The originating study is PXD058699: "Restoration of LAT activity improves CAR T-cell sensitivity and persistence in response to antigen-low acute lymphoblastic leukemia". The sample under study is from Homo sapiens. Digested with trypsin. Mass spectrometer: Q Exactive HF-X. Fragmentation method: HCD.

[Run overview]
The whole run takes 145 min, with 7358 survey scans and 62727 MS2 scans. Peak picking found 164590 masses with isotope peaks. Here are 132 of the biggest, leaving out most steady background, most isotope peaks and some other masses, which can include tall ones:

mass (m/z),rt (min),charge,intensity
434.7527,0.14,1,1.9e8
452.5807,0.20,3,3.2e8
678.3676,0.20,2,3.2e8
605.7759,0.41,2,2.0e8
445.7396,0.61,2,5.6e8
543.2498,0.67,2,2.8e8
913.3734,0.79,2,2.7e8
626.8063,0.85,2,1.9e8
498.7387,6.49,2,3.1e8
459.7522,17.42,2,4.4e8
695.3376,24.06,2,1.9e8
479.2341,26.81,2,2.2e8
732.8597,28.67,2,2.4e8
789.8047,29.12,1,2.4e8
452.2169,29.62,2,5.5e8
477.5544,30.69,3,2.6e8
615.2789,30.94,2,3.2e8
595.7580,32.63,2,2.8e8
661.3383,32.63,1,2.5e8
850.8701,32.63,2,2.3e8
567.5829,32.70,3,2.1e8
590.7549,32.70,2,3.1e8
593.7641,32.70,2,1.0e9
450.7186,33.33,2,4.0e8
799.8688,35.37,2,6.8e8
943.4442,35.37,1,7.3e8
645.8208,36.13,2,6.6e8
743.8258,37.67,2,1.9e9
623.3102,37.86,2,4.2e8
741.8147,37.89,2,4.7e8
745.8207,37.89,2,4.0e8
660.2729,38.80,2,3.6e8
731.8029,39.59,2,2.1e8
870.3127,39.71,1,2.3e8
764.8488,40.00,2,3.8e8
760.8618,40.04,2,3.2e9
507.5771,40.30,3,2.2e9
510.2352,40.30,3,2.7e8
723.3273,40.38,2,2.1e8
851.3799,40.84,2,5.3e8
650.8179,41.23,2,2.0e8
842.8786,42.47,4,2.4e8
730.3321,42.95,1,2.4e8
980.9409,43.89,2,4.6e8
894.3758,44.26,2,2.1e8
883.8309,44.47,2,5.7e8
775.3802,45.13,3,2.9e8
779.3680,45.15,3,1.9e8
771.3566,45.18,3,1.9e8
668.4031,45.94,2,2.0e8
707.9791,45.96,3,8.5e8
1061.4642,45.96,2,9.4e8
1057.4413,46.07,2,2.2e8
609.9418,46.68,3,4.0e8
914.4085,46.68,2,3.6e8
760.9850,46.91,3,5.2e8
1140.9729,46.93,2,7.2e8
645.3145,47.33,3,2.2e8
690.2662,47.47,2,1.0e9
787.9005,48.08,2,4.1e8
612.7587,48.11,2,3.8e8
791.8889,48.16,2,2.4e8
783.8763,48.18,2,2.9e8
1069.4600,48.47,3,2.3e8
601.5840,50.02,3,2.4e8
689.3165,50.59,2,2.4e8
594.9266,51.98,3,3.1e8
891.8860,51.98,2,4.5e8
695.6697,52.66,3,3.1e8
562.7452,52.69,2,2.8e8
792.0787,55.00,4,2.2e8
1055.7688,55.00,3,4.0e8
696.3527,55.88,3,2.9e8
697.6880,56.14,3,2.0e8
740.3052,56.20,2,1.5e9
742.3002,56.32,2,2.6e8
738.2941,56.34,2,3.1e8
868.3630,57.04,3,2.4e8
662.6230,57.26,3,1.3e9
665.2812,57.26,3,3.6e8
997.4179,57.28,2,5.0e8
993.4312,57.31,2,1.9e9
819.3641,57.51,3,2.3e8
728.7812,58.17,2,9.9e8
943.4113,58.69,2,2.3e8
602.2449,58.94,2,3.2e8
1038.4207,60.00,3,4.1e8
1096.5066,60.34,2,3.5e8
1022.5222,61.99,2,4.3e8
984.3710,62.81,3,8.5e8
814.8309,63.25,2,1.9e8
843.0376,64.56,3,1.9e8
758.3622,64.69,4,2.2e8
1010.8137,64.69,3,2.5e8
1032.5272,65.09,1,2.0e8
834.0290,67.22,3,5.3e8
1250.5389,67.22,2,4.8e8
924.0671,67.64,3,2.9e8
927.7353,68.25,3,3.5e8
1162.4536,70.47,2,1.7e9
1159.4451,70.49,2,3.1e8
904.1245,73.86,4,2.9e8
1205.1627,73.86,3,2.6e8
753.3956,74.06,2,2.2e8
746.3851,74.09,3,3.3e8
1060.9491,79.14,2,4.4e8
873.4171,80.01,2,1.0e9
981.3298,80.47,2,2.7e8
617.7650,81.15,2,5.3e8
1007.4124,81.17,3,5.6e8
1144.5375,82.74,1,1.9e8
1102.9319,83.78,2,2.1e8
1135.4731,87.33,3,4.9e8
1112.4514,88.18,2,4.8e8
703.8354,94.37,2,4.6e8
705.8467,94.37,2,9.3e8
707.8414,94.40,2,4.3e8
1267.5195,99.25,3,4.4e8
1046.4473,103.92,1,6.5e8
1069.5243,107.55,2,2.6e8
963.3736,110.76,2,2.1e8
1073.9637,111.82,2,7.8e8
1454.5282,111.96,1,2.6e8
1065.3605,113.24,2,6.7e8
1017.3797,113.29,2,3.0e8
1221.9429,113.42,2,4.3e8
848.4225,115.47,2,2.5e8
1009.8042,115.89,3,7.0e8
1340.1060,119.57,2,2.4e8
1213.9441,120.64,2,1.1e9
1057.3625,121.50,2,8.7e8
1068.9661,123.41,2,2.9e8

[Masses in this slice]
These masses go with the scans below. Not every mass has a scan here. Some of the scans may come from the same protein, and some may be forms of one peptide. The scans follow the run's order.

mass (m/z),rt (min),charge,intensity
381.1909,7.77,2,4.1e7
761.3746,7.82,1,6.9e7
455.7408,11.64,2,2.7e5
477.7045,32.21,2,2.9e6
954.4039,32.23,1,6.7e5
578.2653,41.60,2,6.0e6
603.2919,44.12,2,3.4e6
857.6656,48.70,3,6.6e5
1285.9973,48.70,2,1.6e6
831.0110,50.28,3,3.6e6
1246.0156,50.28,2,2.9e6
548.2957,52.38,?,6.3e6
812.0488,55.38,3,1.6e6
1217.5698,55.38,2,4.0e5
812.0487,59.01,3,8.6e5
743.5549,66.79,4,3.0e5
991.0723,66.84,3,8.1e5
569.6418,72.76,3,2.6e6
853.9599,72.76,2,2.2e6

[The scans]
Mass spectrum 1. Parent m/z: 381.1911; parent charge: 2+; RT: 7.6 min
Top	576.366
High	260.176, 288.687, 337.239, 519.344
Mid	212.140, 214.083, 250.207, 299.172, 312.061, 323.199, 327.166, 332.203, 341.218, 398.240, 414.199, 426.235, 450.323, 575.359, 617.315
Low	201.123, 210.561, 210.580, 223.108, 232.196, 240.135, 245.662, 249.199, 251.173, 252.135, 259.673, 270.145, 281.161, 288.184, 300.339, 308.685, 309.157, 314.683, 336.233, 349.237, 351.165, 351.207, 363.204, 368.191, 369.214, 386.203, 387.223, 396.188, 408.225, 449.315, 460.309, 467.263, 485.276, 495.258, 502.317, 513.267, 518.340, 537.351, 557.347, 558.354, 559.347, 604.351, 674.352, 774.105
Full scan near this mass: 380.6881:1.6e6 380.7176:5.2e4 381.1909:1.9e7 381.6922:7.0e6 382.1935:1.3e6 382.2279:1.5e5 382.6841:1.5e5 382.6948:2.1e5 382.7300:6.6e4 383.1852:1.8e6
Sequence: SGS(+79.97)ISVK(+4.03), very high
Source protein: Arginine/serine-rich protein PNISR (PNISR, Q8TF01)
Fragment ions: 201.123 [IS internal], 214.083 [b3-H3PO4], 232.196 [y2-H2O], 250.207 [y2], 260.176 [y5-H3PO4^2+], 288.687 [y6-H3PO4^2+], 312.061 [b3], 327.166 [b4-H3PO4], 332.203 [precursor-H3PO4^2+], 337.239 [y3], 414.199 [b5-H3PO4], 450.323 [y4], 513.267 [b6-H3PO4], 519.344 [y5-H3PO4], 576.366 [y6-H3PO4], 617.315 [y5], 674.352 [y6]

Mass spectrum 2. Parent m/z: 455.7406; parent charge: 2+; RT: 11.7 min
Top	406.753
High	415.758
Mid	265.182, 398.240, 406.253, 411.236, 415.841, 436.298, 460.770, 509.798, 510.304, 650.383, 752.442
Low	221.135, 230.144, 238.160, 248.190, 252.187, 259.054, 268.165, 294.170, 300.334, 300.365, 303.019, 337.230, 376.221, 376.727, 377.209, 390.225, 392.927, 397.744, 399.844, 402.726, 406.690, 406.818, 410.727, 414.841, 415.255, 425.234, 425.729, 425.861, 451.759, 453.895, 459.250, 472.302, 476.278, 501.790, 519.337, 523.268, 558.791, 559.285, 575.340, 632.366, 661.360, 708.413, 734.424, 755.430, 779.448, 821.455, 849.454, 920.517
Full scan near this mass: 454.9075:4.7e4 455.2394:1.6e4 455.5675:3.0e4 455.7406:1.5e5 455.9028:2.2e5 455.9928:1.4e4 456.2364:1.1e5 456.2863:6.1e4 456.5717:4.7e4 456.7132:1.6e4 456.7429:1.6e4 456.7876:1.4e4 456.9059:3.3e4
Sequence: R(+6.02)MT(+79.97)VVGR(+6.02), very high
Source protein: FAS-associated factor 2 (FAF2, Q96CS3)
Fragment ions: 221.135 [y2-NH3], 238.160 [y2], 294.170 [b2], 337.230 [y3], 377.209 [b3-H3PO4], 406.753 [precursor-H3PO4^2+], 436.298 [y4], 476.278 [b4-H3PO4], 519.337 [y5-H3PO4], 575.340 [b5-H3PO4], 632.366 [b6-H3PO4], 650.383 [y6-H3PO4]

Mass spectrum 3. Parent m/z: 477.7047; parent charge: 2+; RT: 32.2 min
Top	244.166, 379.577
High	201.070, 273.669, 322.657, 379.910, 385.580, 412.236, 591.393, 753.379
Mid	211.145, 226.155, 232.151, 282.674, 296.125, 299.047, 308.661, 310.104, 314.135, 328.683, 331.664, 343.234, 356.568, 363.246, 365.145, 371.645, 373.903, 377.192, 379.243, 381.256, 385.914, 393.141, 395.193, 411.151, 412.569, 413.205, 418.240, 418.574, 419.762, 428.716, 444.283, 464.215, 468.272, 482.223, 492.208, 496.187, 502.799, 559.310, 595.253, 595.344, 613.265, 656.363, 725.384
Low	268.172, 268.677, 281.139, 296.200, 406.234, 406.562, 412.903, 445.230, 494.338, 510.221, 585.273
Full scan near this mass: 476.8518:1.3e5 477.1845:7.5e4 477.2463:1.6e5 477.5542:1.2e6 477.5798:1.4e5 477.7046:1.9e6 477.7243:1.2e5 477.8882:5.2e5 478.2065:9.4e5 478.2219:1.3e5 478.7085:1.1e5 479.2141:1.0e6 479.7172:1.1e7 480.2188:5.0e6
Sequence: MS(+79.97)PDTVPK, very high
Source protein: Centrosome-associated protein ALMS1 (ALMS1, Q8TCU4)
Fragment ions: 201.070 [b2-H3PO4], 226.155 [y2-H2O], 244.166 [y2], 296.125 [PDT-H2O internal], 299.047 [b2], 314.135 [PDT internal], 328.683 [y6^2+], 343.234 [y3], 413.205 [PDTV internal], 428.716 [precursor-H3PO4^2+], 444.283 [y4], 559.310 [y5], 613.265 [b6-H3PO4], 656.363 [y6], 725.384 [y7-H3PO4]

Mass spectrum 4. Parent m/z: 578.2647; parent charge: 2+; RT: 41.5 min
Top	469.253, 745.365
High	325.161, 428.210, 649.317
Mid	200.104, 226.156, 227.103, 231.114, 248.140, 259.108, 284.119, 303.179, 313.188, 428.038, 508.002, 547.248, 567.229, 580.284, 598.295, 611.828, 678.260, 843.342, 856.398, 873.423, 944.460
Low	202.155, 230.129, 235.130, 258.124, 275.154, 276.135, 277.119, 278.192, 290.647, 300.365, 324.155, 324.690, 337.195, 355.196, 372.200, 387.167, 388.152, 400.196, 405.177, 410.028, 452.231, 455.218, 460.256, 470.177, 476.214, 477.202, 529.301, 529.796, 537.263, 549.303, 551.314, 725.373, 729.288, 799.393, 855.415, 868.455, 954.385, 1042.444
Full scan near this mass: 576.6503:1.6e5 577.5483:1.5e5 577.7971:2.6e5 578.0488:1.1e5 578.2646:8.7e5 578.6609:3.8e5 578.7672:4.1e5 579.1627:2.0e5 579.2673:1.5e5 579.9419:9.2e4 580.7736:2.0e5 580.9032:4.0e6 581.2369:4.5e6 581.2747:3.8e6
Sequence: LAQFEPS(+79.97)QR, very high
Source protein: ATP-dependent RNA helicase A (DHX9, Q08211)
Fragment ions: 200.104 [AQ internal], 227.103 [EP internal], 235.130 [y4-H3PO4^2+], 248.140 [QF-CO internal], 259.108 [FE-H2O internal], 276.135 [QF internal], 277.119 [FE internal], 284.119 [y4^2+], 303.179 [y2], 313.188 [b3], 372.200 [y3-H3PO4], 387.167 [QFE-H2O internal], 405.177 [QFE internal], 460.256 [b4], 469.253 [y4-H3PO4], 470.177 [y3], 476.214 [AQFE internal], 477.202 [y7-H2O^2+], 567.229 [y4], 598.295 [y5-H3PO4], 678.260 [y5-H2O], 745.365 [y6-H3PO4], 843.342 [y6], 873.423 [y7-H3PO4], 944.460 [y8-H3PO4], 1042.444 [y8]

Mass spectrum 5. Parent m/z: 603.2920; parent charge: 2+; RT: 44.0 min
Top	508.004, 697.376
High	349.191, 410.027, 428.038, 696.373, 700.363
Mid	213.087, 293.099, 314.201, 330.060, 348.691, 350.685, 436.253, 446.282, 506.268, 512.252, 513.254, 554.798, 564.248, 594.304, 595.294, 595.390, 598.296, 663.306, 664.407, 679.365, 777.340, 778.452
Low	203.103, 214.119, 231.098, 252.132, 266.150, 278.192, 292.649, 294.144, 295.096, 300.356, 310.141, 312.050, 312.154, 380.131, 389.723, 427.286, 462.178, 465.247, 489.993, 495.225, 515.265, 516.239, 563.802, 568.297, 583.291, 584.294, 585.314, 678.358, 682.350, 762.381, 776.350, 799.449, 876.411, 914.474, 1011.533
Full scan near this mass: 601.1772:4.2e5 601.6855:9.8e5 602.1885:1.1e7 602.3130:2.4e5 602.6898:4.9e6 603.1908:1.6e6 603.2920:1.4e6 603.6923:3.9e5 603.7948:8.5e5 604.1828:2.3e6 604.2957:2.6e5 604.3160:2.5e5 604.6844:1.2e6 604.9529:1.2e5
Sequence: ETVNS(+79.97)PAIYK(+4.03), moderate
Source protein: Probable U3 small nucleolar RNA-associated protein 11 (UTP11, Q9Y3A2), if the peptide is right
Fragment ions: 203.103 [a2], 213.087 [b2-H2O], 231.098 [b2], 312.154 [b3-H2O], 314.201 [y2], 389.723 [y7-H3PO4^2+], 427.286 [y3], 664.407 [y6-H3PO4], 762.381 [y6], 876.411 [y7]

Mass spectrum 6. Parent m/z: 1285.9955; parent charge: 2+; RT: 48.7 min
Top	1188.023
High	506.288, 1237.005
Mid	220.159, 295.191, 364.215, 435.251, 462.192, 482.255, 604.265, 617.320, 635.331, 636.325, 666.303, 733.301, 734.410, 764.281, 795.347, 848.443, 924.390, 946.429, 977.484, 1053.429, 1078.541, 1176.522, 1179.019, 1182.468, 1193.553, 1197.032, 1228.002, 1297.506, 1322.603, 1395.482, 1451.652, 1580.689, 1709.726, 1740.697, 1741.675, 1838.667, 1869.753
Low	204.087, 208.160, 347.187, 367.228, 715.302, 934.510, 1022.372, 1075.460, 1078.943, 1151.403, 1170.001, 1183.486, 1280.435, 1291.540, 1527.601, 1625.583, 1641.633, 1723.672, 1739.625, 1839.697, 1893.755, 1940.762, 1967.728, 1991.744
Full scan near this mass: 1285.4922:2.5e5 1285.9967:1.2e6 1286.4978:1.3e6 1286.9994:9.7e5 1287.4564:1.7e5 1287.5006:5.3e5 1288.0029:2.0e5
Sequence: SK(+4.03)FDS(+79.97)DEEEEDTENVEAAS(+79.97)SGK(+4.03), high; or SK(+4.03)FDS(+79.97)DEEEEDTENVEAASS(+79.97)GK(+4.03), very low
Too few site-determining ions to place the modification firmly.
Source protein: Arginine/serine-rich protein PNISR (PNISR, Q8TF01)
Fragment ions under the best match: 208.160 [y2], 220.159 [b2], 295.191 [y3], 364.215 [y4-H3PO4], 367.228 [b3], 435.251 [y5-H3PO4], 462.192 [y4], 482.255 [b4], 506.288 [y6-H3PO4], 604.265 [y6], 635.331 [y7-H3PO4], 666.303 [b6-H3PO4], 715.302 [y7-H2O], 733.301 [y7], 734.410 [y8-H3PO4], 764.281 [b6], 795.347 [b7-H3PO4], 848.443 [y9-H3PO4], 924.390 [b8-H3PO4], 946.429 [y9], 977.484 [y10-H3PO4], 1022.372 [b8], 1053.429 [b9-H3PO4], 1075.460 [y10], 1078.541 [y11-H3PO4], 1151.403 [b9], 1176.522 [y11], 1182.468 [b10-H3PO4], 1193.553 [y12-H3PO4], 1237.005 [precursor-H3PO4^2+], 1280.435 [b10], 1291.540 [y12], 1297.506 [b11-H3PO4], 1322.603 [y13-H3PO4], 1395.482 [b11], 1451.652 [y14-H3PO4], 1527.601 [b13-H3PO4], 1580.689 [y15-H3PO4], 1625.583 [b13], 1641.633 [b14-H3PO4], 1709.726 [y16-H3PO4], 1739.625 [b14], 1740.697 [b15-H3PO4], 1838.667 [b15], 1869.753 [b16-H3PO4], 1940.762 [b17-H3PO4], 1967.728 [b16], 1991.744 [y18-H3PO4]

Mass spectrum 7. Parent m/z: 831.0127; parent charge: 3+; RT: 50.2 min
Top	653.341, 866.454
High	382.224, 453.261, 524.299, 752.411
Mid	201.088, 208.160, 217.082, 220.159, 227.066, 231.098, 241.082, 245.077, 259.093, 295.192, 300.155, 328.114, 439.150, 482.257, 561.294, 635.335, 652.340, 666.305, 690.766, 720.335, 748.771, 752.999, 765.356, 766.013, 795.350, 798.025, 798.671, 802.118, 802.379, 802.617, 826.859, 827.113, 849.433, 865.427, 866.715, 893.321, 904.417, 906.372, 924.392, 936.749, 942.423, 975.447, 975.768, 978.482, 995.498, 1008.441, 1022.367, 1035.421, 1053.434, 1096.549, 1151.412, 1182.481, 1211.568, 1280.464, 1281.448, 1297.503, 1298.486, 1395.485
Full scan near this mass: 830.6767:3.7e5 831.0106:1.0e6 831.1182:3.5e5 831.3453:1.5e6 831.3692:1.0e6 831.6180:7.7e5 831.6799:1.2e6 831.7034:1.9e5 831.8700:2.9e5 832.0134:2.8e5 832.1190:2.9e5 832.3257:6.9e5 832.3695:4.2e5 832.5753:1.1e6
Against scan 6, this peptide measures about 79.96 Da lighter. Shared peaks include scan 6's b2, b4, b8, b9, b11, y2 and y3. Shifted by that mass: scan 6's y4 to 382.224, y6 to 524.299, y7 to 653.341, y9 to 866.454, y10 to 995.498.
Sequence: SK(+4.03)FDS(+79.97)DEEEEDTENVEAASSGK(+4.03), very high
Source protein: Arginine/serine-rich protein PNISR (PNISR, Q8TF01)
Fragment ions: 201.088 [EA internal], 208.160 [y2], 217.082 [DT internal], 220.159 [b2], 227.066 [DE-H2O internal], 231.098 [TE internal], 241.082 [EE-H2O internal], 245.077 [DE internal], 259.093 [EE internal], 295.192 [y3], 300.155 [VEA internal], 382.224 [y4], 453.261 [y5], 482.257 [b4], 524.299 [y6], 635.335 [y7-H2O], 653.341 [y7], 666.305 [b6-H3PO4], 748.771 [b12^2+], 752.411 [y8], 795.350 [b7-H3PO4], 849.433 [y9-NH3], 866.454 [y9], 893.321 [b7], 924.392 [b8-H3PO4], 995.498 [y10], 1022.367 [b8], 1053.434 [b9-H3PO4], 1096.549 [y11], 1151.412 [b9], 1182.481 [b10-H3PO4], 1211.568 [y12], 1280.464 [b10], 1297.503 [b11-H3PO4], 1395.485 [b11]

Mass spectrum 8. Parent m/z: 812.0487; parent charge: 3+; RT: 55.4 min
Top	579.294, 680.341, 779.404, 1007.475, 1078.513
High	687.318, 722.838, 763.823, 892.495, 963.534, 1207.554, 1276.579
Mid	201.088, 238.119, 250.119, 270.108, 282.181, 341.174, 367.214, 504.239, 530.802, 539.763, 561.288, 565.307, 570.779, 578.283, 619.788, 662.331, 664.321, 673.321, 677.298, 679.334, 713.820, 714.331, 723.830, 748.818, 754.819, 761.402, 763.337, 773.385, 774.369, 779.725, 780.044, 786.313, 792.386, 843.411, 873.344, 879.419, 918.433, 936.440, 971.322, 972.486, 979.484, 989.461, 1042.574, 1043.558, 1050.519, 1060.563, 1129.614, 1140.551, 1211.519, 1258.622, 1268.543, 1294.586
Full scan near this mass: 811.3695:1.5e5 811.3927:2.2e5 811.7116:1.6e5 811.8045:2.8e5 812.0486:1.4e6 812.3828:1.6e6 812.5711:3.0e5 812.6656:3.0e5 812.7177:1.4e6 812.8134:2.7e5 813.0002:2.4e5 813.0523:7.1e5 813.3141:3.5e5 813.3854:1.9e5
Sequence: ELER(+6.02)EESGAAES(+79.97)PALVTPDSEK(+4.03), very high
Source protein: Protein KTI12 homolog (KTI12, Q96EK9)
Fragment ions: 201.088 [AE internal], 282.181 [PAL internal], 367.214 [y3], 504.239 [b9^2+], 530.802 [y10^2+], 539.763 [b10^2+], 561.288 [y5-H2O], 565.307 [y11-H3PO4^2+], 579.294 [y5], 662.331 [y6-H2O], 680.341 [y6], 687.318 [b13-H3PO4^2+], 714.331 [y13^2+], 722.838 [b14-H3PO4^2+], 761.402 [y7-H2O], 774.369 [b6-H2O], 779.404 [y7], 792.386 [b6], 879.419 [b7], 892.495 [y8], 918.433 [b8-H2O], 936.440 [b8], 963.534 [y9], 979.484 [a9], 989.461 [b9-H2O], 1007.475 [b9], 1042.574 [y10-H2O], 1043.558 [y10-NH3], 1050.519 [a10], 1078.513 [b10], 1129.614 [y11-H3PO4], 1207.554 [b11], 1276.579 [b12-H3PO4]

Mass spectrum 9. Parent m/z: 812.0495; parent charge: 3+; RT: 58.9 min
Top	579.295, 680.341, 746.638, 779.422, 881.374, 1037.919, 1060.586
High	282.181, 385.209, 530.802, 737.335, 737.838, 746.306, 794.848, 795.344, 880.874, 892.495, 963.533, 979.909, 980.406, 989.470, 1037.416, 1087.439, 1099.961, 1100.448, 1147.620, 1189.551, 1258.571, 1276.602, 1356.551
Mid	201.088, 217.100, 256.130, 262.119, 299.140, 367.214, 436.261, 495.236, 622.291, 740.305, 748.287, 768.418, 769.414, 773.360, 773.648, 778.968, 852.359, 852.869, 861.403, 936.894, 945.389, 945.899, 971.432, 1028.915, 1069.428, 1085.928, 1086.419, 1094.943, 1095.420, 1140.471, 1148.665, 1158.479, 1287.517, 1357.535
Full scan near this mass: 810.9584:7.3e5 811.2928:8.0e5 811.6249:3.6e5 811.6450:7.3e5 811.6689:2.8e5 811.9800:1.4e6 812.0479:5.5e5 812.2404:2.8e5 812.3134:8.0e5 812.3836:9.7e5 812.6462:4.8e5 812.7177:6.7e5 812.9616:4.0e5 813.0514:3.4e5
Same precursor as scan 8, but 4 min later. A modification may sit on another residue here, which would move the fragments between the two sites. Shared peaks include scan 8's y3, y5, y6, y8, y9 and y10^2+.
Sequence: ELER(+6.02)EES(+79.97)GAAESPALVTPDSEK(+4.03), very high
Source protein: Protein KTI12 homolog (KTI12, Q96EK9)
Fragment ions: 256.130 [SPA internal], 282.181 [PAL internal], 367.214 [y3], 495.236 [b9-H3PO4^2+], 530.802 [y10^2+], 579.295 [y5], 680.341 [y6], 861.403 [b7-H3PO4], 892.495 [y8], 963.533 [y9], 989.470 [b9-H3PO4], 1060.586 [y10], 1069.428 [b9-H2O], 1087.439 [b9], 1140.471 [b10-H2O], 1147.620 [y11], 1158.479 [b10], 1189.551 [b11-H3PO4], 1287.517 [b11], 1356.551 [b12-H2O], 1357.535 [b12-NH3]

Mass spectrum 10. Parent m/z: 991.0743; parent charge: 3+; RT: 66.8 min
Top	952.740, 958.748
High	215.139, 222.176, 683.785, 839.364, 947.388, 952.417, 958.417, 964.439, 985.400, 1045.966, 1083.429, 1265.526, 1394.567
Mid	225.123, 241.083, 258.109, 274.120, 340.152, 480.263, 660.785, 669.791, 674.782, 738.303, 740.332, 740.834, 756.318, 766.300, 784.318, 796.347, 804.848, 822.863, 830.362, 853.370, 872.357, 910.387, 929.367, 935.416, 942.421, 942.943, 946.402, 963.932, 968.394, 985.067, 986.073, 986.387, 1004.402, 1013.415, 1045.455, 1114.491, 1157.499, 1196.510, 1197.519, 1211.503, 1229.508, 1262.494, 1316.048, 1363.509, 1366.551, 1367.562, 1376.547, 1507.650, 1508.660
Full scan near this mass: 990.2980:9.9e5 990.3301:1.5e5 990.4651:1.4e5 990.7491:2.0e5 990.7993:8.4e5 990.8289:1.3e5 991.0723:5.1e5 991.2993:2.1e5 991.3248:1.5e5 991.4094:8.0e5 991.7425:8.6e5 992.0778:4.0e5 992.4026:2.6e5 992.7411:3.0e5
Sequence: ELDSDSHYGPQHLES(+79.97)IDDEEDEEAK(+4.03), very high
Source protein: Centrosome-associated protein ALMS1 (ALMS1, Q8TCU4)
Fragment ions: 215.139 [a2], 222.176 [y2], 225.123 [b2-H2O], 340.152 [b3-H2O], 480.263 [y4], 674.782 [b12-H2O^2+], 683.785 [b12^2+], 740.332 [b13^2+], 740.834 [b13^2+ iso1], 756.318 [a7], 766.300 [b7-H2O], 784.318 [b7], 796.347 [b14-NH3^2+], 804.848 [b14^2+], 822.863 [y14-H3PO4^2+], 839.364 [b15-H3PO4^2+], 853.370 [y7], 929.367 [b8-H2O], 935.416 [y16-H3PO4^2+], 947.388 [b8], 958.417 [precursor-H3PO4^3+], 958.748 [precursor-H3PO4^3+ iso1], 963.932 [y17-H3PO4^2+], 964.439 [y17-H3PO4^2+ iso1], 968.394 [y8], 985.067 [precursor-H2O^3+], 985.400 [precursor-NH3^3+], 986.387 [b9-H2O], 1004.402 [b9], 1045.455 [y18-H3PO4^2+], 1083.429 [y9], 1157.499 [y20-H3PO4^2+], 1196.510 [y10], 1211.503 [b11-H2O], 1229.508 [b11], 1265.526 [y11-H3PO4], 1316.048 [y23-H3PO4^2+], 1363.509 [y11], 1366.551 [b12], 1367.562 [b12 iso1], 1394.567 [y12-H3PO4], 1507.650 [y13-H3PO4], 1508.660 [y13-H3PO4 iso1]

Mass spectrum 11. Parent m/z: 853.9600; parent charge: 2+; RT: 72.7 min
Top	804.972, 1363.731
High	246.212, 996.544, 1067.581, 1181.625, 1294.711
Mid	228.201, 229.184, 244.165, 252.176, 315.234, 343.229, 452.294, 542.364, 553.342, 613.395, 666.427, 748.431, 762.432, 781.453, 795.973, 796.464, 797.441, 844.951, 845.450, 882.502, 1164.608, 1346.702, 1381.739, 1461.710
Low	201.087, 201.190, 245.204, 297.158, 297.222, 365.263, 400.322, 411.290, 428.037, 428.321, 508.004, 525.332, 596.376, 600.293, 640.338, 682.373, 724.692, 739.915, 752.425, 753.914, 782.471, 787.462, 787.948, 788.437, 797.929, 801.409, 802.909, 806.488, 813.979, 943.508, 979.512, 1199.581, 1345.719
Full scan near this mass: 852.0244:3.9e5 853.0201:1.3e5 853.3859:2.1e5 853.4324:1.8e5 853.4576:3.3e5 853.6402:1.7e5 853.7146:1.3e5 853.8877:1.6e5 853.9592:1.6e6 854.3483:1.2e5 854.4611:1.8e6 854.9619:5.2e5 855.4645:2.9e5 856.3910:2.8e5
Sequence: LK(+4.03)S(+79.97)LNANTDITSLAR(+6.02), very high
Source protein: Kinesin-associated protein 3 (KIFAP3, Q92845)
Fragment ions: 228.201 [b2-H2O], 229.184 [b2-NH3], 246.212 [b2], 252.176 [y2], 315.234 [b3-H3PO4], 365.263 [y3], 428.321 [b4-H3PO4], 452.294 [y4], 542.364 [b5-H3PO4], 553.342 [y5], 613.395 [b6-H3PO4], 640.338 [b5], 666.427 [y6], 682.373 [y13-H3PO4^2+], 748.431 [y14-H3PO4^2+], 781.453 [y7], 804.972 [precursor-H3PO4^2+], 844.951 [precursor-H2O^2+], 845.450 [precursor-NH3^2+], 882.502 [y8], 979.512 [y9-NH3], 996.544 [y9], 1067.581 [y10], 1164.608 [y11-NH3], 1181.625 [y11], 1294.711 [y12], 1363.731 [y13-H3PO4], 1461.710 [y13]

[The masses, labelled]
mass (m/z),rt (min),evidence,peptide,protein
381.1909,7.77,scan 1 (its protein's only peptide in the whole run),SGS(+79.97)ISVK(+4.03),PNISR (rests on one peptide)
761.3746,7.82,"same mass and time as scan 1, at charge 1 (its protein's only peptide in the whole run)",SGS(+79.97)ISVK(+4.03),PNISR (rests on one peptide)
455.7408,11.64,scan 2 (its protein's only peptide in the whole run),R(+6.02)MT(+79.97)VVGR(+6.02),FAF2 (rests on one peptide)
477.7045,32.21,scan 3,MS(+79.97)PDTVPK,ALMS1
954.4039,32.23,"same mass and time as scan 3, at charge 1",MS(+79.97)PDTVPK,ALMS1
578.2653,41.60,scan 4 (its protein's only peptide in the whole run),LAQFEPS(+79.97)QR,DHX9 (rests on one peptide)
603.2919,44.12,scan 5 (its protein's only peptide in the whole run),ETVNS(+79.97)PAIYK(+4.03) (uncertain),"UTP11, if the peptide is right (rests on one peptide)"
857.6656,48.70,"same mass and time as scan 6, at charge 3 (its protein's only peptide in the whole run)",SK(+4.03)FDS(+79.97)DEEEEDTENVEAAS(+79.97)SGK(+4.03) (site uncertain),PNISR (rests on one peptide)
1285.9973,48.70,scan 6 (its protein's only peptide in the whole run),SK(+4.03)FDS(+79.97)DEEEEDTENVEAAS(+79.97)SGK(+4.03) (site uncertain),PNISR (rests on one peptide)
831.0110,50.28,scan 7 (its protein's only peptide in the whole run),SK(+4.03)FDS(+79.97)DEEEEDTENVEAASSGK(+4.03),PNISR (rests on one peptide)
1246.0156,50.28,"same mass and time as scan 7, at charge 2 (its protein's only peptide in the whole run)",SK(+4.03)FDS(+79.97)DEEEEDTENVEAASSGK(+4.03),PNISR (rests on one peptide)
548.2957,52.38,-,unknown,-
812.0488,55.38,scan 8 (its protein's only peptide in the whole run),ELER(+6.02)EESGAAES(+79.97)PALVTPDSEK(+4.03),KTI12 (rests on one peptide)
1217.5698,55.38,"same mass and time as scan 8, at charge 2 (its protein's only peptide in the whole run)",ELER(+6.02)EESGAAES(+79.97)PALVTPDSEK(+4.03),KTI12 (rests on one peptide)
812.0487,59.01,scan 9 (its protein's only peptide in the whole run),ELER(+6.02)EES(+79.97)GAAESPALVTPDSEK(+4.03),KTI12 (rests on one peptide)
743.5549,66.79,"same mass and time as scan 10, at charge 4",ELDSDSHYGPQHLES(+79.97)IDDEEDEEAK(+4.03),ALMS1
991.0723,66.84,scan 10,ELDSDSHYGPQHLES(+79.97)IDDEEDEEAK(+4.03),ALMS1
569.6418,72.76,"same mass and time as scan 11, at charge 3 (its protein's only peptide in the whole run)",LK(+4.03)S(+79.97)LNANTDITSLAR(+6.02),KIFAP3 (rests on one peptide)
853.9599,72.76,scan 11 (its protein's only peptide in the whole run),LK(+4.03)S(+79.97)LNANTDITSLAR(+6.02),KIFAP3 (rests on one peptide)

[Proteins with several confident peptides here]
- Scans 1, 6 and 7: 2 peptides of Arginine/serine-rich protein PNISR (PNISR, Q8TF01). These scans cover residues 286-307 and 724-730 of its 805 residues.
- Scans 3 and 10: 2 peptides of Centrosome-associated protein ALMS1 (ALMS1, Q8TCU4). These scans cover residues 53-77 and 463-470 of its 4168 residues.